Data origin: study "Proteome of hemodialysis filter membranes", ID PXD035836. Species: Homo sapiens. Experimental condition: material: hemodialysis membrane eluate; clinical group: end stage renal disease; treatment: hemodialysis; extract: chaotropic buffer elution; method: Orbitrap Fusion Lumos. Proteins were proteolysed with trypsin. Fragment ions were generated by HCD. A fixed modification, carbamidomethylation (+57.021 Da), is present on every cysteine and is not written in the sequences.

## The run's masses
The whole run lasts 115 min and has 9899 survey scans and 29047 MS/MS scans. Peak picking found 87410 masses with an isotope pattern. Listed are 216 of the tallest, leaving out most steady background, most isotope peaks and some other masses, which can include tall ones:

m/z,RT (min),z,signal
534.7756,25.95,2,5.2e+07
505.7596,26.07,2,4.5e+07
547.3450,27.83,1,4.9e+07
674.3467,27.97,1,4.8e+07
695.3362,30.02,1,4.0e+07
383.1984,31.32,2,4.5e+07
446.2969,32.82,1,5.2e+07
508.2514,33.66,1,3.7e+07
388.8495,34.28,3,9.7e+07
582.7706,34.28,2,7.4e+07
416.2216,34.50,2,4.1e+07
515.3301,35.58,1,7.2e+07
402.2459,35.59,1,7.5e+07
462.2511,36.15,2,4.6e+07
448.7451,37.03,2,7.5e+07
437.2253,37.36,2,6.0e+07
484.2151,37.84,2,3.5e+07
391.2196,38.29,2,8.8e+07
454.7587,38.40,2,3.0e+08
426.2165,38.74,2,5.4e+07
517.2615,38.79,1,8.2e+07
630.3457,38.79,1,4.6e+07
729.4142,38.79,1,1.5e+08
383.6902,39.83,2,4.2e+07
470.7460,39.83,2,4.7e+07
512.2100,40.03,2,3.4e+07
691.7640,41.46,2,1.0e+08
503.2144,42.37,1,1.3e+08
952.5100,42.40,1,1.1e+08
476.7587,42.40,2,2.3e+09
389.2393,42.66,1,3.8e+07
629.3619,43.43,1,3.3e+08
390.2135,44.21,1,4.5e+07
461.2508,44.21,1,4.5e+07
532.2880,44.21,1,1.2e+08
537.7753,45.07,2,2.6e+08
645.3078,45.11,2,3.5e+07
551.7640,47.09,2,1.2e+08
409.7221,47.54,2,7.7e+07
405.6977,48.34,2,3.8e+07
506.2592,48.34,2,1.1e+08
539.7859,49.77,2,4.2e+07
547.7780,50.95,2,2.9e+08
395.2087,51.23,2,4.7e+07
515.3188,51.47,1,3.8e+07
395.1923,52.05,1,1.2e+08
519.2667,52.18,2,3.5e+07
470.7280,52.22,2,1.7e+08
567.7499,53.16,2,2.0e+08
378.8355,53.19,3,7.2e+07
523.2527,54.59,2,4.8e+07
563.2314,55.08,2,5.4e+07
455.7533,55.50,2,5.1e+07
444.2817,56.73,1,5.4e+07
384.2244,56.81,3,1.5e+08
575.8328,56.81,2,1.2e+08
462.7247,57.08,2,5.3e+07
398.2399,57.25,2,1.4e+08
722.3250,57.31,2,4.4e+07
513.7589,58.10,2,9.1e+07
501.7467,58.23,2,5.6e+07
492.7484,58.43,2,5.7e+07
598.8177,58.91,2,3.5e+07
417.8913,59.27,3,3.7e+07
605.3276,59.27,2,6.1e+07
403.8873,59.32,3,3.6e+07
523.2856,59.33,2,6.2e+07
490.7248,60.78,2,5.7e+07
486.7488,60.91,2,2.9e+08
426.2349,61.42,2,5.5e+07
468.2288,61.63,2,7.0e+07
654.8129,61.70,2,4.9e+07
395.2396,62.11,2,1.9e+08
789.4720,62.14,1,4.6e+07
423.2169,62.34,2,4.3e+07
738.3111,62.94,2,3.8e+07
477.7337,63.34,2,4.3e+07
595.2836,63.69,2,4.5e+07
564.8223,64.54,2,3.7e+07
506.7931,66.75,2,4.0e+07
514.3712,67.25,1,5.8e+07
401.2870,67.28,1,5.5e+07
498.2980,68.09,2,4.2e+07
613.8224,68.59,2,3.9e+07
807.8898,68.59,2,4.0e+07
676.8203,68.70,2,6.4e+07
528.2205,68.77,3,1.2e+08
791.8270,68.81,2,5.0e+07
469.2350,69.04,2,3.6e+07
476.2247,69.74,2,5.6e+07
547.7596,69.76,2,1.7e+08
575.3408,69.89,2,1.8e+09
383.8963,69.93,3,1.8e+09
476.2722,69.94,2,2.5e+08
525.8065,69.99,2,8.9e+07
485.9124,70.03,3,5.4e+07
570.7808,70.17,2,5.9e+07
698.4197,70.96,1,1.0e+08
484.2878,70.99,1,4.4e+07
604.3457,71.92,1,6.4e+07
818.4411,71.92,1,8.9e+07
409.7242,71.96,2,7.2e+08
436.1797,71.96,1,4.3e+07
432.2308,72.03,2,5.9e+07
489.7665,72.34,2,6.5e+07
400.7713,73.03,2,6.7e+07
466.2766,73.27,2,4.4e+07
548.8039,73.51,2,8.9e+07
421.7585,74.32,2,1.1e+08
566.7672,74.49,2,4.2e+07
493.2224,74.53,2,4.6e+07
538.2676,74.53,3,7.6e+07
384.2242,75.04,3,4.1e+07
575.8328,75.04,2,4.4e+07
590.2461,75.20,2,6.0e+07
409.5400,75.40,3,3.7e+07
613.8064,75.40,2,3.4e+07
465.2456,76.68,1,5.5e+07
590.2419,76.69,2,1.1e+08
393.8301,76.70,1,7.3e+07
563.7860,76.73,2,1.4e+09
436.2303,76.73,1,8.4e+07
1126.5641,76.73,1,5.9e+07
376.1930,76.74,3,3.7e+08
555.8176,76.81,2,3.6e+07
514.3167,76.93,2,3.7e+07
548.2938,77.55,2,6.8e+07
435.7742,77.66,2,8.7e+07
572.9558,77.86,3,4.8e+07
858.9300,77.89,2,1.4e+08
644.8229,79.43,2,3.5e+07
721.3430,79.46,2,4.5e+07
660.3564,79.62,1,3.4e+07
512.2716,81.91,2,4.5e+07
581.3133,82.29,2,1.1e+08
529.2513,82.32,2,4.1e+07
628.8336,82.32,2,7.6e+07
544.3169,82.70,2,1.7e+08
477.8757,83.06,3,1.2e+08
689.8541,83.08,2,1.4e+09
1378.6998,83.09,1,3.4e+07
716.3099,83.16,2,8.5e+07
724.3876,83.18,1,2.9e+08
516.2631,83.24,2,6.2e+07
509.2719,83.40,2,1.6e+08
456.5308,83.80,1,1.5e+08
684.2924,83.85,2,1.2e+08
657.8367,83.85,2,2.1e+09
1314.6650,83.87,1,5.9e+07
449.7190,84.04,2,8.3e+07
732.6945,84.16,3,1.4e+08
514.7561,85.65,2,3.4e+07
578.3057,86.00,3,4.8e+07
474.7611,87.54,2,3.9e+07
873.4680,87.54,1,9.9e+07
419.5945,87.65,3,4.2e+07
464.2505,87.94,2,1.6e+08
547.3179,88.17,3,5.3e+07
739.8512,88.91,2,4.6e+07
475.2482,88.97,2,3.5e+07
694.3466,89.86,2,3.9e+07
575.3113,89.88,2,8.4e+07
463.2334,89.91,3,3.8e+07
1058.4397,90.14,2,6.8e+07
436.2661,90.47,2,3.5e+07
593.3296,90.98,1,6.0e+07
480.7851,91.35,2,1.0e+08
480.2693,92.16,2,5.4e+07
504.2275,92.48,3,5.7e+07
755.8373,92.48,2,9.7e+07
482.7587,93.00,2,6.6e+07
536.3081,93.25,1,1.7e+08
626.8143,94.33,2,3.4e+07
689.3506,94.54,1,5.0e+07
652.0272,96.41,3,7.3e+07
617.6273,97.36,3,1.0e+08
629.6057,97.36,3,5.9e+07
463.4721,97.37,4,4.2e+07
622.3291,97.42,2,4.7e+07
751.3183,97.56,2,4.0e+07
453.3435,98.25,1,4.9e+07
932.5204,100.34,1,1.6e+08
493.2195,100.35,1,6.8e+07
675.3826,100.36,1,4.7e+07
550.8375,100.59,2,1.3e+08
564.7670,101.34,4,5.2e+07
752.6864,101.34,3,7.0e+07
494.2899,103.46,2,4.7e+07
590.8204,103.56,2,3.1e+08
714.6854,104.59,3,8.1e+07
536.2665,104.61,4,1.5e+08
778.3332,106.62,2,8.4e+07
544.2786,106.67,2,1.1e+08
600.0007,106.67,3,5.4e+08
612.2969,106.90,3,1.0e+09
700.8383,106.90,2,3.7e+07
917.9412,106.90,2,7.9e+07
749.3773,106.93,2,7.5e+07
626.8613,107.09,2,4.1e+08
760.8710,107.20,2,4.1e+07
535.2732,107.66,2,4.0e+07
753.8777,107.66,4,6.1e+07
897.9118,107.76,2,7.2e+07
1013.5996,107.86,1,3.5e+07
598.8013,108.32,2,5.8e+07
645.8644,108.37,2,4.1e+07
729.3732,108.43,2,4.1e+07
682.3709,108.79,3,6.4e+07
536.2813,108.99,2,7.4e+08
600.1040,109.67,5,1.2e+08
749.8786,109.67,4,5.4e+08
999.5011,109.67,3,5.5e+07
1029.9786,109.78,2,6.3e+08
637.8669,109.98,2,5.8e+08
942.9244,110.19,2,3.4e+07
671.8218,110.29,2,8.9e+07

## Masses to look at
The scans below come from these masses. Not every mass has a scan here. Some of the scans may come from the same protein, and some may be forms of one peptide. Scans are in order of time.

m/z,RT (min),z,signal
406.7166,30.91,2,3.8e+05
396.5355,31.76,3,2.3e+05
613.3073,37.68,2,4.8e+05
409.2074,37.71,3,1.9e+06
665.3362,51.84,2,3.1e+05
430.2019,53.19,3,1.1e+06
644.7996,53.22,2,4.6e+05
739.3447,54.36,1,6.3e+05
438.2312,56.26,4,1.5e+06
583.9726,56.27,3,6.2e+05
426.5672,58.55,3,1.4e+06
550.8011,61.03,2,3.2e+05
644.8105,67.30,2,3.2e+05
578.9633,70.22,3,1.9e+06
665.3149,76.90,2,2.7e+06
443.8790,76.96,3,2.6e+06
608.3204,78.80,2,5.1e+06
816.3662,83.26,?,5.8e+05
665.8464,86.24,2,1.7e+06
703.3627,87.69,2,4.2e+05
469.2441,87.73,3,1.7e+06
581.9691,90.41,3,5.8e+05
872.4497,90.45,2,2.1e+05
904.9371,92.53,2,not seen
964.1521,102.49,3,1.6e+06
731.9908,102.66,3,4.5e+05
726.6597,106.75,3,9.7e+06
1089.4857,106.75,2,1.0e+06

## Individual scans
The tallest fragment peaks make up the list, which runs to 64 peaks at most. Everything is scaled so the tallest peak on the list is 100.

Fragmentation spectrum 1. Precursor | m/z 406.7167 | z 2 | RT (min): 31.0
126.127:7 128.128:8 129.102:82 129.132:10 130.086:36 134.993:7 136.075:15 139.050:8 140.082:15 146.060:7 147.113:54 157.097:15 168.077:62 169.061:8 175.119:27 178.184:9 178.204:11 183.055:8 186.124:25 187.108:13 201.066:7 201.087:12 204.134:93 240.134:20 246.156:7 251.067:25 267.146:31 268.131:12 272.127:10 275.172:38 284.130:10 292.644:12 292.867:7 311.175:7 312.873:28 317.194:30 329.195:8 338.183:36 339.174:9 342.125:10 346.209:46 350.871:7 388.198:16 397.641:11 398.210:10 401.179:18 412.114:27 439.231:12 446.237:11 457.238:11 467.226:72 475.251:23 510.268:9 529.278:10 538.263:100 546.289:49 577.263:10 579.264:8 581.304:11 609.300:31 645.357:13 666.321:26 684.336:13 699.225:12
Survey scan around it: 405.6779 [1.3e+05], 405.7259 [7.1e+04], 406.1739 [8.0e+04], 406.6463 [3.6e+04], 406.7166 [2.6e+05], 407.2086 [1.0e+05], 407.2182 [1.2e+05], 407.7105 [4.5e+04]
Top hit: no reliable match

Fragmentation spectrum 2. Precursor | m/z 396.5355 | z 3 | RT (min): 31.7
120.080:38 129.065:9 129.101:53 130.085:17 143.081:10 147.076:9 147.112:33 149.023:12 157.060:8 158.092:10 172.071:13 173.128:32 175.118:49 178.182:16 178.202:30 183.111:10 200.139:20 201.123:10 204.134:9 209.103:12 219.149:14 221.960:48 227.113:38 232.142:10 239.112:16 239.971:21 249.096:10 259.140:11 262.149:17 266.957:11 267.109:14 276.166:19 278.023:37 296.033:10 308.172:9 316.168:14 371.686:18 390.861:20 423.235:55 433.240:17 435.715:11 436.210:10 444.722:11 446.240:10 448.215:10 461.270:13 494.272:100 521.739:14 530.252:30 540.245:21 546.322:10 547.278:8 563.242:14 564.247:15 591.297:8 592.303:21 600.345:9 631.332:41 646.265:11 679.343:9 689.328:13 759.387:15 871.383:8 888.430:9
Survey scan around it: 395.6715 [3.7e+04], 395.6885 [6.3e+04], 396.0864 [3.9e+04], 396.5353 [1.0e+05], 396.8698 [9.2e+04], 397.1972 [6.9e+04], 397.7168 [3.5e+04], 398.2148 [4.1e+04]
Top hit: KGNEQHAFTR
Confidence: 0.99
From: Protein flightless-1 homolog (FLII, Q13045)
Fragment annotation:
imm. F 120.080
y1-NH3 158.092
int. GN 172.071
y1 175.118
int. HA 209.103
y2-NH3 259.140
y2 276.166
y5++ 316.168
y6-NH3++ 371.686
precursor-NH3+++ 390.861
y3 423.235
y7-H2O++ 435.715
y7-NH3++ 436.210
y7++ 444.722
y4 494.272
y9-NH3++ 521.739
y9++ 530.252
b5-NH3 540.245
y5 631.332
y6 759.387
y7 888.430

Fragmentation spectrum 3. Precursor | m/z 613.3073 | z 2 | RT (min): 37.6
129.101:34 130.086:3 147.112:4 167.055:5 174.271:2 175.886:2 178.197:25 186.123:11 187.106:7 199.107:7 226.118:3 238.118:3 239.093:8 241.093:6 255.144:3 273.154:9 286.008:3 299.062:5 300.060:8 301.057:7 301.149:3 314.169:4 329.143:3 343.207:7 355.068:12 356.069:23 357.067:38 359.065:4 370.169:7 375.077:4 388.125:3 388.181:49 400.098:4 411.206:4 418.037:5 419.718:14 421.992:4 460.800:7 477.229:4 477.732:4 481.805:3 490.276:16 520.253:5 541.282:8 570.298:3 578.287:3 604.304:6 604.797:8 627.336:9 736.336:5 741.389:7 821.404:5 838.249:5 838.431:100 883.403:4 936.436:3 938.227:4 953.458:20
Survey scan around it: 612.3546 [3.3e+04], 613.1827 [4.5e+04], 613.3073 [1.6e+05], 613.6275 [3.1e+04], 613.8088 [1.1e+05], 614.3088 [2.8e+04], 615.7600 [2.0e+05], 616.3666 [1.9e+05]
Top hit: SGKDPNHFRPA
Confidence: 0.99
From: Serum amyloid A-1 protein (SAA1, P0DJI8)
Fragment annotation:
int. GK 186.123
y2 187.106
b3-H2O 255.144
b3 273.154
int. GKD 301.149
y5++ 314.169
y3 343.207
b4-H2O 370.169
b4 388.181
y7-NH3++ 411.206
y7++ 419.718
y8++ 477.229
y8++ isotope 477.732
y4 490.276
b9++ 520.253
y9++ 541.282
precursor-H2O++ 604.304
precursor-NH3++ 604.797
y5 627.336
b7 736.336
y6 741.389
y7-NH3 821.404
y7 838.431
b8 883.403
y8-NH3 936.436
y8 953.458

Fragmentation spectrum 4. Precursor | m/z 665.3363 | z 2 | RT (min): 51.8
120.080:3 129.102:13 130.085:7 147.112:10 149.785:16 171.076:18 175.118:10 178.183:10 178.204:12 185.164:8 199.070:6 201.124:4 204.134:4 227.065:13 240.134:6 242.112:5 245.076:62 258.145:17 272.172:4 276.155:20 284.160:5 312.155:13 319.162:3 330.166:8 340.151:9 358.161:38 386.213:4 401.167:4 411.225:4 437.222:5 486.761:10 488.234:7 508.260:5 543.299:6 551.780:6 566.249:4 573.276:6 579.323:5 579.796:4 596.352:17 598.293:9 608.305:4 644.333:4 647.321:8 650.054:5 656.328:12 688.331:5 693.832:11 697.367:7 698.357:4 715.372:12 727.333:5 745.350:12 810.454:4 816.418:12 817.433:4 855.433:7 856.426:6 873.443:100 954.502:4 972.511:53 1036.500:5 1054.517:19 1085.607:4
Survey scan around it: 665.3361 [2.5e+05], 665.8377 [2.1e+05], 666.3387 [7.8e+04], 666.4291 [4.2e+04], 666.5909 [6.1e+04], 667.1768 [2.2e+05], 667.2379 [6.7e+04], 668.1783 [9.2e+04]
Top hit: EDIVGTARPDEK
Confidence: 0.99
From: Alpha-actinin-1 (ACTN1, P12814)
Fragment annotation:
y1-H2O 129.102
y1-NH3 130.085
y1 147.112
b2-H2O 227.065
b2 245.076
y2-H2O 258.145
y2 276.155
a3 330.166
b3-H2O 340.151
b3 358.161
int. GTAR 386.213
y8++ 437.222
y9++ 486.761
y4 488.234
y10++ 543.299
y5 644.333
precursor-H2O++ 656.328
y6-H2O 697.367
y6-NH3 698.357
y6 715.372
y7 816.418
y8-H2O 855.433
y8-NH3 856.426
y8 873.443
y9-H2O 954.502
y9 972.511
b10-H2O 1036.500
b10 1054.517
y10 1085.607

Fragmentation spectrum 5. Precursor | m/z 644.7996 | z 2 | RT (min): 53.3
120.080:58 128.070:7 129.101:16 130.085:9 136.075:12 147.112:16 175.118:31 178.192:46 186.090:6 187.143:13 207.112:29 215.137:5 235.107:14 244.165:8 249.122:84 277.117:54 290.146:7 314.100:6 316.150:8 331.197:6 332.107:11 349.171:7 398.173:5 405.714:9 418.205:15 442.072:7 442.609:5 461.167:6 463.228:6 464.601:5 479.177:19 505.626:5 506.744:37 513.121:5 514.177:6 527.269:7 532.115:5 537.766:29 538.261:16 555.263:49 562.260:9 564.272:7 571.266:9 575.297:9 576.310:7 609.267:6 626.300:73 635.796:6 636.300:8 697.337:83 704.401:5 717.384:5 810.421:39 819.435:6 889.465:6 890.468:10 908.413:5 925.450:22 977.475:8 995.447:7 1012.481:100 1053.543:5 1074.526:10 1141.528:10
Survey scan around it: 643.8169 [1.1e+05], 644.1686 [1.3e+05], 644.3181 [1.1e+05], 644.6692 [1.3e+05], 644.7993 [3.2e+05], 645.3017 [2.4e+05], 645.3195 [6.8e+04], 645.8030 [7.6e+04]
Top hit: FESDLAAHQDR
Confidence: 0.99
From: Alpha-actinin-1 (ACTN1, P12814) (or a close relative)
Fragment annotation:
imm. F 120.080
y1 175.118
a2 249.122
b2 277.117
y2 290.146
int. ESD-H2O 314.100
int. SDL 316.150
int. ESD 332.107
y6++ 349.171
y7++ 405.714
y3 418.205
b4-H2O 461.167
y8++ 463.228
b4 479.177
y9++ 506.744
y4 555.263
y10-H2O++ 562.260
y10++ 571.266
y5 626.300
precursor-H2O++ 635.796
precursor-H2O++ isotope 636.300
y6 697.337
y7 810.421
y8 925.450
y9-NH3 995.447
y9 1012.481
y10 1141.528

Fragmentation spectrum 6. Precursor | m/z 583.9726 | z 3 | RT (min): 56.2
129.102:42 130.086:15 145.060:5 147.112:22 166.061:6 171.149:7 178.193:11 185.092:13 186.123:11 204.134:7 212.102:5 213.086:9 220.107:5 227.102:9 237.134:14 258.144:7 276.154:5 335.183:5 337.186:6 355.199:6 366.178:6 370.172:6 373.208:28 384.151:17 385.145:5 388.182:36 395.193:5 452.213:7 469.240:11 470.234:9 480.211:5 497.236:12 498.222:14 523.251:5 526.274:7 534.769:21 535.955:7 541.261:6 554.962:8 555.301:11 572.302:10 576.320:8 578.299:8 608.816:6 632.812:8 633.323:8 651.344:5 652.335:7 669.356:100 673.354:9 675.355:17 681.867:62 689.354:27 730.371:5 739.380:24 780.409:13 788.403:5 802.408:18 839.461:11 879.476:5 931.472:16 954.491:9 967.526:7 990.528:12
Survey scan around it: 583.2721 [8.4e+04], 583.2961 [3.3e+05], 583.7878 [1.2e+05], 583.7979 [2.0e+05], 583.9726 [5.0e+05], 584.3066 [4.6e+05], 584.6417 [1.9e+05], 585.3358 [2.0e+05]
Compared with scan 3, the neutral mass is about 524.30 Da heavier. The peaks in common include that scan's b4. Shifted by that mass, divided by the ion's charge: scan 3's y5++ to 576.320 (y10++ here), y7++ to 681.867 (y12++ here), y8++ to 739.380 (y13++ here).
Top hit: SGKDPNHFRPAGLPEK
Confidence: 0.99
From: Serum amyloid A-1 protein (SAA1, P0DJI8)
Fragment annotation:
y1-H2O 129.102
y1-NH3 130.086
b2 145.060
y1 147.112
y2-H2O 258.144
y2 276.154
y3-H2O 355.199
b4-H2O 370.172
y3 373.208
b4 388.182
y14+++ 535.955
y15+++ 554.962
y15+++ isotope 555.301
y10++ 576.320
precursor-NH3+++ 578.299
b12++ 632.812
int. PNHFR 652.335
y12-NH3++ 673.354
y12++ 681.867
b13++ 689.354
y13-H2O++ 730.371
y13++ 739.380
b15++ 802.408
Another precursor seems to contribute: DPNGLPPEAQK, 2+, precursor 583.30. Ions: b2 213.086, b4 384.151, b5 497.236, y5 572.302, y6 669.356, y8 839.461

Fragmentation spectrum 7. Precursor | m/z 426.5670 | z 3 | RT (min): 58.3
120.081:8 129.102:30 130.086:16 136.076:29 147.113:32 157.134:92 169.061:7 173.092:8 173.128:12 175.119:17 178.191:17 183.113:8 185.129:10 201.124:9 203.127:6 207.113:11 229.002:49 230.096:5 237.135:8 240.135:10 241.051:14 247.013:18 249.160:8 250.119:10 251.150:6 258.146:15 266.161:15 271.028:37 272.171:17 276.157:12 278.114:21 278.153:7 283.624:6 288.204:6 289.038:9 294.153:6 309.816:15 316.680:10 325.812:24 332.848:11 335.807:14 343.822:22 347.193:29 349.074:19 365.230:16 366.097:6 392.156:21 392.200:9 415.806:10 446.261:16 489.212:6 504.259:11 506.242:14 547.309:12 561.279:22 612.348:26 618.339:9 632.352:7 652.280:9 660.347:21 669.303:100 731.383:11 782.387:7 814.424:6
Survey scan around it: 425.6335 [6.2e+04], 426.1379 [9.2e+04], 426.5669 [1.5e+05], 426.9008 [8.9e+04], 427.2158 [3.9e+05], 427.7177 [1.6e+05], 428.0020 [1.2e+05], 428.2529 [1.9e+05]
Top hit: (-18.01)-EGVVHGVATVAEK
Confidence: 0.70
Close rivals: none of these - 0.30
From: Alpha-synuclein (SNCA, P37840), if the peptide is right
Fragment annotation:
y1-H2O 129.102
y1-NH3 130.086
y1 147.113
b2 169.061
a3 240.135
b3-H2O 250.119
y2-H2O 258.146
y2 276.157
y3 347.193
y4 446.261
b5 504.259
y5 547.309
b6 561.279
a7 632.352
b7 660.347
b8 731.383
b9-H2O 814.424

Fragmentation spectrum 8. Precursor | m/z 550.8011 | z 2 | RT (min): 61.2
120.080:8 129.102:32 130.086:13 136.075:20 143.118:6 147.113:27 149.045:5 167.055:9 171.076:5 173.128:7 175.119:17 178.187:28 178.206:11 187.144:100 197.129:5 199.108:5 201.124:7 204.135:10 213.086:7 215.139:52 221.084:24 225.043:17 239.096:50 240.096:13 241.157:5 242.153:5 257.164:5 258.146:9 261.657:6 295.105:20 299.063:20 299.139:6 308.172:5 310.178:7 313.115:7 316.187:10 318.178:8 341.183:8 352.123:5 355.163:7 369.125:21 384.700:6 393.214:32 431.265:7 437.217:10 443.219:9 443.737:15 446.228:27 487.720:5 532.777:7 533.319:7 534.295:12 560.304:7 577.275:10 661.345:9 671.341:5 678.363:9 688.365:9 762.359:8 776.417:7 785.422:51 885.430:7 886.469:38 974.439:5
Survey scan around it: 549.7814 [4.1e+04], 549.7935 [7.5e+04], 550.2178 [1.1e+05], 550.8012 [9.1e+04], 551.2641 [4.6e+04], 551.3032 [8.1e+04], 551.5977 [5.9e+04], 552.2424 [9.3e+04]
Top hit: TITPQEINGK
Confidence: 0.99
From: Alpha-actinin-1 (ACTN1, P12814)
Fragment annotation:
y1-H2O 129.102
y1-NH3 130.086
y1 147.113
a2 187.144
b2-H2O 197.129
int. TP 199.108
y2 204.135
b2 215.139
b3 316.187
y3 318.178
int. PQE 355.163
y7-NH3++ 384.700
y7++ 393.214
y4 431.265
y8++ 443.737
y5 560.304
y6-NH3 671.341
y6 688.365
y7 785.422
y8 886.469

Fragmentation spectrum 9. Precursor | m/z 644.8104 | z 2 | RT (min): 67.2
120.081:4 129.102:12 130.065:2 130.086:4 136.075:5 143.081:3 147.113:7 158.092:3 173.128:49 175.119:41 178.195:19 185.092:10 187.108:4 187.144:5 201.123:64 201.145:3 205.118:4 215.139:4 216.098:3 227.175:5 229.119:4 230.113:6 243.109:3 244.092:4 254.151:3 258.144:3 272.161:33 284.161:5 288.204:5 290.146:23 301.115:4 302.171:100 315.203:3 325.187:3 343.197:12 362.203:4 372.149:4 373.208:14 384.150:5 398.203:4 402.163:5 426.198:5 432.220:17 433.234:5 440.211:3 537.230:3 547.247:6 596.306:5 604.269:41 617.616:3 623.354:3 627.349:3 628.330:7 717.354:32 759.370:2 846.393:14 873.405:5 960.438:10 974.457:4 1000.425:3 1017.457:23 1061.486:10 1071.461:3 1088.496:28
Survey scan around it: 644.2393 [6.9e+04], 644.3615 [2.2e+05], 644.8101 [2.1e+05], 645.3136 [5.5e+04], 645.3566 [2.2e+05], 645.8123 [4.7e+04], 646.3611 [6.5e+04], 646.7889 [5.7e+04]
Top hit: SLAGNELGDEGAR
Confidence: 0.99
From: Ribonuclease inhibitor (RNH1, P13489)
Fragment annotation:
y1-NH3 158.092
a2 173.128
y1 175.119
b2 201.123
int. NE-CO 216.098
int. AGN 243.109
int. NE 244.092
b3-H2O 254.151
b3 272.161
int. GNE 301.115
int. AGNE 372.149
b5-NH3 426.198
y4 432.220
y5 547.247
y6 604.269
y7 717.354
y8 846.393
y9 960.438
y10-NH3 1000.425
y10 1017.457
y11-NH3 1071.461
y11 1088.496

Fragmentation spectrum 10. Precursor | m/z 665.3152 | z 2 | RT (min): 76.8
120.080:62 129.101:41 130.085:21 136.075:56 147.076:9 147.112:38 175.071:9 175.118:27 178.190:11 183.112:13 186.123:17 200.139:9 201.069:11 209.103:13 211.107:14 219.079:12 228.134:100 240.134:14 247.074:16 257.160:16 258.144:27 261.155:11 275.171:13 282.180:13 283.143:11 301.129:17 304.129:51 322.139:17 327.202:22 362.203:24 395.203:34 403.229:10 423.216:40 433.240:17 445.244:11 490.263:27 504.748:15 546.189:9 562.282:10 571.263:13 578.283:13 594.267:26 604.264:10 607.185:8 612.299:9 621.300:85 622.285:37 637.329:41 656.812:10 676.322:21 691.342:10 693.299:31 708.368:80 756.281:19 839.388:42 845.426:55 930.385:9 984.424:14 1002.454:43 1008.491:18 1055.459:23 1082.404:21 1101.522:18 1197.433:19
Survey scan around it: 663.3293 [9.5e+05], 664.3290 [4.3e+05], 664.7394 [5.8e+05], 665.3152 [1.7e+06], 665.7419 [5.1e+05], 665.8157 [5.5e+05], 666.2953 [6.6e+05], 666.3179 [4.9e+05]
Top hit: SSFYHAFSGAQK
Confidence: 0.99
From: Alpha-actinin-1 (ACTN1, P12814) (or a close relative)
Fragment annotation:
imm. F 120.080
y1-H2O 129.101
y1-NH3 130.085
imm. Y 136.075
a2 147.076
y1 147.112
b2 175.071
int. HA 209.103
y2-H2O 257.160
y2-NH3 258.144
y2 275.171
int. YH 301.129
b3-H2O 304.129
b3 322.139
y4 403.229
y8++ 423.216
y5 490.263
y9++ 504.748
y10++ 578.283
y6 637.329
y7-NH3 691.342
b6 693.299
y7 708.368
y8 845.426
b9 984.424
y9 1008.491
b10 1055.459

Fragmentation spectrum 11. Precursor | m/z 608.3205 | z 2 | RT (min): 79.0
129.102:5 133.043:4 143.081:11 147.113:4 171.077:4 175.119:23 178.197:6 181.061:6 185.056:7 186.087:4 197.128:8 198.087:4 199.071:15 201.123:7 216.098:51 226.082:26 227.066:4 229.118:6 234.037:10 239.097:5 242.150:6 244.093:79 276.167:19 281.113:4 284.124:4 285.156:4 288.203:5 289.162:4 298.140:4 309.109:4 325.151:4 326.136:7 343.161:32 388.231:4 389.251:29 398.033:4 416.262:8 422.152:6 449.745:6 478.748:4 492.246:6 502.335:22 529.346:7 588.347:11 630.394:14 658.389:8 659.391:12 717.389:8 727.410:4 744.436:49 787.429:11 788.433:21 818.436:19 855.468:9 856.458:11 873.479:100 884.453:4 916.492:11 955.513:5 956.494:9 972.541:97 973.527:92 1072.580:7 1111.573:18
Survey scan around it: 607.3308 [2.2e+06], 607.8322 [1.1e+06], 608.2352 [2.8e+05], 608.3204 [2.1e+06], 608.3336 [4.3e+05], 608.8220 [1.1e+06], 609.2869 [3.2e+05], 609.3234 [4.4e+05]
Top hit: NEVENQILTR
Confidence: 0.99
From: Alpha-actinin-1 (ACTN1, P12814) (or a close relative)
Fragment annotation:
y1 175.119
int. EV-CO 201.123
a2 216.098
b2-H2O 226.082
b2-NH3 227.066
int. EV 229.118
int. QI 242.150
b2 244.093
y2 276.167
b3-H2O 325.151
b3-NH3 326.136
b3 343.161
y3 389.251
y4 502.335
y5 630.394
y6-NH3 727.410
y6 744.436
y7-H2O 855.468
y7-NH3 856.458
y7 873.479
y8-NH3 955.513
y8 972.541

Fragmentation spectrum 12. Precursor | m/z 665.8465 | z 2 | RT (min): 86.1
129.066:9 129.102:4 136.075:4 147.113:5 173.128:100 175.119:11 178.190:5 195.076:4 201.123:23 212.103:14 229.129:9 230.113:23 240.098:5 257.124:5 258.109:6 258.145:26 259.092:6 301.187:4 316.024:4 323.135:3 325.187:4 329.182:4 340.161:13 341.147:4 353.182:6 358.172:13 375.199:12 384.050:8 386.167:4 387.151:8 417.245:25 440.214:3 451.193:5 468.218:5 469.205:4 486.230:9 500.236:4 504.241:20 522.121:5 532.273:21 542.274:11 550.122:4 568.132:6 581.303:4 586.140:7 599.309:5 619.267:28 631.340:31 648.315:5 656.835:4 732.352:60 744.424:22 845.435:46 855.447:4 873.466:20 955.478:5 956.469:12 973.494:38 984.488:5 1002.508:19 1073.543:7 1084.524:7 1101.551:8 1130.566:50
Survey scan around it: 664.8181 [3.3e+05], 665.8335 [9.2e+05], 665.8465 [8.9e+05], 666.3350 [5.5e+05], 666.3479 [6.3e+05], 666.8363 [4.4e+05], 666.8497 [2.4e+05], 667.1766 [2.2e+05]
Top hit: SIGAEEIVDGNVK
Confidence: 0.99
From: Alpha-actinin-1 (ACTN1, P12814) (or a close relative)
Fragment annotation:
int. GA 129.066
y1-H2O 129.102
y1 147.113
a2 173.128
b2 201.123
int. GAE-H2O 240.098
int. GAE 258.109
b3 258.145
int. EE 259.092
a4 301.187
b4 329.182
int. VDGN 386.167
int. GAEE 387.151
y4 417.245
b5-H2O 440.214
y5 532.273
y6 631.340
precursor-H2O++ 656.835
y7 744.424
y8 873.466
y9 1002.508
y10 1073.543
y11 1130.566

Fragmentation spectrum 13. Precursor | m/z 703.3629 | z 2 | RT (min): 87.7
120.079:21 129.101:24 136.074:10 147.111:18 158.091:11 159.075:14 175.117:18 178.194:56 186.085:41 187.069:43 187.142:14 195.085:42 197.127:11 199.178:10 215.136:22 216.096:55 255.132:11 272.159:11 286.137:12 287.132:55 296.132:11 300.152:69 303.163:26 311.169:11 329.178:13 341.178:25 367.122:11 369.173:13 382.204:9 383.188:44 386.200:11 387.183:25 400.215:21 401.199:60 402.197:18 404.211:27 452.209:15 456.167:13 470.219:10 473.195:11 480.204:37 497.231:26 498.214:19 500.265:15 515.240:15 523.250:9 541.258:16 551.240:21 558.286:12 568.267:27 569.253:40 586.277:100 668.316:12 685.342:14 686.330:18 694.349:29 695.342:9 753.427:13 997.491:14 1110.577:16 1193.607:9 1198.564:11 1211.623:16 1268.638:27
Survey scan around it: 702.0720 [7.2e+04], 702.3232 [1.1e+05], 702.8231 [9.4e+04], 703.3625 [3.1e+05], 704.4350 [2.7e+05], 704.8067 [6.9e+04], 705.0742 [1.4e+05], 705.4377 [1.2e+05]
Top hit: HGTLEDQLSHLR
Confidence: 0.90
From: Alpha-actinin-1 (ACTN1, P12814)
Fragment annotation:
y1-NH3 158.091
y1 175.117
b2 195.085
b3 296.132
b10-NH3++ 551.240
precursor-H2O++ 694.349
y6 753.427
y8 997.491
y9 1110.577
y10-H2O 1193.607
y10 1211.623
y11 1268.638

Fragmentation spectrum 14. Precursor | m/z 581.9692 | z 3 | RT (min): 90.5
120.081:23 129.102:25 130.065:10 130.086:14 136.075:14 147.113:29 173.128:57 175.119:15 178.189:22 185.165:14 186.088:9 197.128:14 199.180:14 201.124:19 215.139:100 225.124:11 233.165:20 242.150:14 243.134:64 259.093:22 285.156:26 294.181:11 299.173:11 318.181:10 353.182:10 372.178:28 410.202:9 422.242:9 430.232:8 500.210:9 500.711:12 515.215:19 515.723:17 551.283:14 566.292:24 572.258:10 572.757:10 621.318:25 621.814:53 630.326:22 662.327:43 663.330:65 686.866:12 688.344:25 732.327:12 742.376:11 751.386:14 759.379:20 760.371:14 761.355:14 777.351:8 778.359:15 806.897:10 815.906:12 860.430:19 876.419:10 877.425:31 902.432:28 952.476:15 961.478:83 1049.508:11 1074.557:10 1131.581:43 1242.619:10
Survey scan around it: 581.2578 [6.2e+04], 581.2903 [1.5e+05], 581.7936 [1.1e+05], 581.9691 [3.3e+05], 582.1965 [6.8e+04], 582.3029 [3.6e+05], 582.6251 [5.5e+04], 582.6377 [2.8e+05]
Top hit: IEEIQGLTTAHEQFK
Confidence: 0.99
From: Alpha-actinin-1 (ACTN1, P12814)
Fragment annotation:
imm. F 120.081
y1-H2O 129.102
y1-NH3 130.086
y1 147.113
int. QG 186.088
a2 215.139
b2-H2O 225.124
int. IQ 242.150
b2 243.134
int. EE 259.093
y2 294.181
int. IQG 299.173
b3 372.178
y3 422.242
y4 551.283
y10++ 566.292
y11-H2O++ 621.318
y11-NH3++ 621.814
y11++ 630.326
y12++ 686.866
y5 688.344
y13-H2O++ 742.376
y13++ 751.386
y6 759.379
y14-H2O++ 806.897
y14++ 815.906
y7 860.430
y8 961.478
y9 1074.557
y10 1131.581
y11-NH3 1242.619

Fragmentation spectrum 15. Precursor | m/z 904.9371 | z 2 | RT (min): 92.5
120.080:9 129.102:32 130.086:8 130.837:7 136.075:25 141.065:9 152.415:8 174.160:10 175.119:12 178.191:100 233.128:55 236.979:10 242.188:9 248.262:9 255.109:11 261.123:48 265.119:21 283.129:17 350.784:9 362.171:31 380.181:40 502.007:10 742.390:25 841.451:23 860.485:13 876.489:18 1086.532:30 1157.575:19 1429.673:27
Top hit: IVQTYHVNMAGTNPYT
Confidence: 0.90
From: Alpha-actinin-1 (ACTN1, P12814)
Fragment annotation:
imm. Y 136.075
y2-H2O 265.119
y2 283.129
y3-H2O 362.171
y3 380.181
b6 742.390
b7 841.451
b9 1086.532
b10 1157.575
b13 1429.673

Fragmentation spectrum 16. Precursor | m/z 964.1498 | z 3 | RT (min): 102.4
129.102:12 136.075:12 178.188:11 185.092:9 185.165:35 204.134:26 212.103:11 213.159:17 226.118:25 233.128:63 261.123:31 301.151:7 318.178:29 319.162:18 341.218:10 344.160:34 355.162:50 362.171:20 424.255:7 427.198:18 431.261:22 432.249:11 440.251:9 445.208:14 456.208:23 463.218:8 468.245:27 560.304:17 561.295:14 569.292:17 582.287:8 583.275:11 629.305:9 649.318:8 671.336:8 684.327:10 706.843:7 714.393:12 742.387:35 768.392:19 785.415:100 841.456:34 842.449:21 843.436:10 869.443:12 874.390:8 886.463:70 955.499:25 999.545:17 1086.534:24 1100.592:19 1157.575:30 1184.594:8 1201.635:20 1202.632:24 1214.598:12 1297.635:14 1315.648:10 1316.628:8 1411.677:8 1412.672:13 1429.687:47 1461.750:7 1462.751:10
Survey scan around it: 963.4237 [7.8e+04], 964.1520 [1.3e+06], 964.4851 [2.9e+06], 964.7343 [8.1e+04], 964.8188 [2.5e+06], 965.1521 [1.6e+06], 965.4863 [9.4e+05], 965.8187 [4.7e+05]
Compared with scan 15, this peptide measures about 1081.57 Da heavier. Shared peaks include that scan's b6, b7, b9, b10 and b13. Shifted by that mass: scan 15's y3 to 1461.750 (y13 here).
Top hit: IVQTYHVNMAGTNPYTTITPQEINGK
Confidence: 0.99
From: Alpha-actinin-1 (ACTN1, P12814)
Fragment annotation:
y1-H2O 129.102
imm. Y 136.075
a2 185.165
y2 204.134
int. NP 212.103
b2 213.159
int. PQ 226.118
int. PY-CO 233.128
int. PY 261.123
y3-NH3 301.151
y3 318.178
b3 341.218
int. PYT-H2O 344.160
int. PQE 355.162
int. PYT 362.171
b4-H2O 424.255
y4 431.261
int. ITPQ 440.251
int. TPQE 456.208
int. PYTT 463.218
int. PQEI 468.245
y5 560.304
int. PQEIN 582.287
b12-H2O++ 649.318
y6-NH3 671.336
a6 714.393
b6 742.387
y7-NH3 768.392
y7 785.415
b7 841.456
y8-NH3 869.443
y8 886.463
b8 955.499
y9 999.545
b9 1086.534
y10 1100.592
b10 1157.575
y11 1201.635
y11 isotope 1202.632
b11 1214.598
b12-H2O 1297.635
b12 1315.648
b13-H2O 1411.677
b13-NH3 1412.672
b13 1429.687
y13 1461.750
y13 isotope 1462.751

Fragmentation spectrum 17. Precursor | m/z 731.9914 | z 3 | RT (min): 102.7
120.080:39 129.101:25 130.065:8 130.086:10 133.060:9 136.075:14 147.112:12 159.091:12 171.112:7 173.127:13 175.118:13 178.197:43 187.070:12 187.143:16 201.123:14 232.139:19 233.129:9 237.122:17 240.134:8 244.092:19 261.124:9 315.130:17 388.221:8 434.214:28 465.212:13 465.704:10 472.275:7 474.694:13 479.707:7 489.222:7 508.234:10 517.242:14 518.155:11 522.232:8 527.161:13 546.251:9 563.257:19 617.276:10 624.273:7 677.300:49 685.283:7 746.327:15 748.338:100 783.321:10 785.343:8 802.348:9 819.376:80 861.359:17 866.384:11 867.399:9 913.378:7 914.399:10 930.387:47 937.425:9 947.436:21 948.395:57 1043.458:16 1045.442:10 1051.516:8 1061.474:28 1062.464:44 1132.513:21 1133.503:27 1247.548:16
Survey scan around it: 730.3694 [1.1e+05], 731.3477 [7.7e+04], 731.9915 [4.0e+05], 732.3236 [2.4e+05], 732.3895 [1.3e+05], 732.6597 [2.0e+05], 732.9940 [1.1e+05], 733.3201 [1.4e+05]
Top hit: FFGHGAEDSLADQAANEW(+15.99)GR
Confidence: 0.90
From: Serum amyloid A-1 protein (SAA1, P0DJI8)
Fragment annotation:
imm. F 120.080
imm. W 159.091
int. SL-CO 173.127
y1 175.118
int. AD 187.070
int. SL 201.123
y2 232.139
int. DQ 244.092
int. ADQ 315.130
y3 434.214
y8-H2O++ 465.212
y8-NH3++ 465.704
b9++ 474.694
b4 489.222
b10-H2O++ 522.232
b5 546.251
y4 563.257
b6 617.276
b12++ 624.273
y5 677.300
b7 746.327
y6 748.338
y7-NH3 802.348
y7 819.376
b8 861.359
y17-NH3++ 913.378
b9-H2O 930.387
y8 947.436
b9 948.395
b10-H2O 1043.458
y9-NH3 1045.442
b10 1061.474
y9 1062.464
b11 1132.513
y10 1133.503
b12 1247.548

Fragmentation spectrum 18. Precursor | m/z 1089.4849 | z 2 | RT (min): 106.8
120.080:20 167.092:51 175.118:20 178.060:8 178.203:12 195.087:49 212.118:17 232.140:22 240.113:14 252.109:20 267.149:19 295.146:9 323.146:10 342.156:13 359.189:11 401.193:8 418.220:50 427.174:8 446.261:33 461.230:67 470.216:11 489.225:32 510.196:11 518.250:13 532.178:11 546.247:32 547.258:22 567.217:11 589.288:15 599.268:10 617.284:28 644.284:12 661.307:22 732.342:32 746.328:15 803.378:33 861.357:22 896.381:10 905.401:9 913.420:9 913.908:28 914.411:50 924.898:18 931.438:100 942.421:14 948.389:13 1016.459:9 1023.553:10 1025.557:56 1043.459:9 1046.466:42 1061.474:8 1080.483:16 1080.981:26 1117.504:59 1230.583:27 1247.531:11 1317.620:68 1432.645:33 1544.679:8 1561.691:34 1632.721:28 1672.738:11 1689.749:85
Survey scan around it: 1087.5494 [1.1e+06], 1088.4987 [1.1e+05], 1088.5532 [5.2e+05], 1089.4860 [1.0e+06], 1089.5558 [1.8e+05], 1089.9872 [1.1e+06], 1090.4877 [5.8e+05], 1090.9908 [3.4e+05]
Compared with scan 17, the neutral mass is about 16.00 Da lighter. Recurring here: that scan's b6, b7, b8, b9, b10, b12, y1 and y2. Moved by the same mass: scan 17's y3 to 418.220, y4 to 547.258, y5 to 661.307, y6 to 732.342, y7 to 803.378.
Top hit: FFGHGAEDSLADQAANEWGR
Confidence: 0.99
From: Serum amyloid A-1 protein (SAA1, P0DJI8)
Fragment annotation:
imm. F 120.080
int. GH-CO 167.092
y1 175.118
int. GH 195.087
y2 232.140
int. GHG 252.109
a2 267.149
b2 295.146
int. GHGA 323.146
int. FGH 342.156
y3-NH3 401.193
y3 418.220
a4 461.230
b4 489.225
a5 518.250
b5 546.247
y4 547.258
a6 589.288
b6-H2O 599.268
b6 617.284
y5-NH3 644.284
y5 661.307
y6 732.342
b7 746.328
y7 803.378
b8 861.357
y17-NH3++ 905.401
y8-H2O 913.420
y17++ 913.908
y8-NH3 914.411
y8 931.438
y18++ 942.421
b9 948.389
b10-H2O 1043.459
y9 1046.466
b10 1061.474
precursor-H2O++ 1080.483
precursor-NH3++ 1080.981
y10 1117.504
y11 1230.583
b12 1247.531
y12 1317.620
y13 1432.645
y14-NH3 1544.679
y14 1561.691
y15 1632.721
y16-NH3 1672.738
y16 1689.749

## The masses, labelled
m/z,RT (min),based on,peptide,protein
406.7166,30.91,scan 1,no label,-
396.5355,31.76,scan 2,KGNEQHAFTR,FLII
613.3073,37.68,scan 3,SGKDPNHFRPA,SAA1
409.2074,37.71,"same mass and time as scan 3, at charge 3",SGKDPNHFRPA,SAA1
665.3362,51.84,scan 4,EDIVGTARPDEK,ACTN1
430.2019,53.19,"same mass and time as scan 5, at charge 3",FESDLAAHQDR,ACTN1 (or a close relative)
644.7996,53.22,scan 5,FESDLAAHQDR,ACTN1 (or a close relative)
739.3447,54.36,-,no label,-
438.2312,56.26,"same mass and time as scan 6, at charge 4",SGKDPNHFRPAGLPEK,SAA1
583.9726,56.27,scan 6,SGKDPNHFRPAGLPEK,SAA1
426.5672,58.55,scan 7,(-18.01)-EGVVHGVATVAEK (uncertain),"SNCA, if the peptide is right"
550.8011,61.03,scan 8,TITPQEINGK,ACTN1
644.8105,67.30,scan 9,SLAGNELGDEGAR,RNH1
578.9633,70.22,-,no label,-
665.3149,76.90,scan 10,SSFYHAFSGAQK,ACTN1 (or a close relative)
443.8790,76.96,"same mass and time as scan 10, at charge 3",SSFYHAFSGAQK,ACTN1 (or a close relative)
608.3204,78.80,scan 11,NEVENQILTR,ACTN1 (or a close relative)
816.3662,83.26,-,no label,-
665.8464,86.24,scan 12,SIGAEEIVDGNVK,ACTN1 (or a close relative)
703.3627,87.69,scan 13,HGTLEDQLSHLR,ACTN1
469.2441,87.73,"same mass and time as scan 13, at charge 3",HGTLEDQLSHLR,ACTN1
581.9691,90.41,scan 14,IEEIQGLTTAHEQFK,ACTN1
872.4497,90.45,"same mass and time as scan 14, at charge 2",IEEIQGLTTAHEQFK,ACTN1
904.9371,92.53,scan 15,IVQTYHVNMAGTNPYT,ACTN1
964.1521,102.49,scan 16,IVQTYHVNMAGTNPYTTITPQEINGK,ACTN1
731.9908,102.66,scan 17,FFGHGAEDSLADQAANEW(+15.99)GR,SAA1
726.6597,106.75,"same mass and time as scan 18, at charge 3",FFGHGAEDSLADQAANEWGR,SAA1
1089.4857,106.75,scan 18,FFGHGAEDSLADQAANEWGR,SAA1

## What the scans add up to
- Scans 3, 6, 17 and 18: 3 peptides of Serum amyloid A-1 protein (SAA1, P0DJI8). These scans cover residues 86-121 of its 122 residues.
- Scans 4, 5, 8, 10, 11, 12, 13, 14, 15 and 16: 10 peptides of Alpha-actinin-1 (ACTN1, P12814). These scans cover residues 109-121, 225-236, 243-254, 440-450, 541-555, 578-603, 661-672 and 729-738 of its 892 residues. 4 of the peptides could also come from a close relative.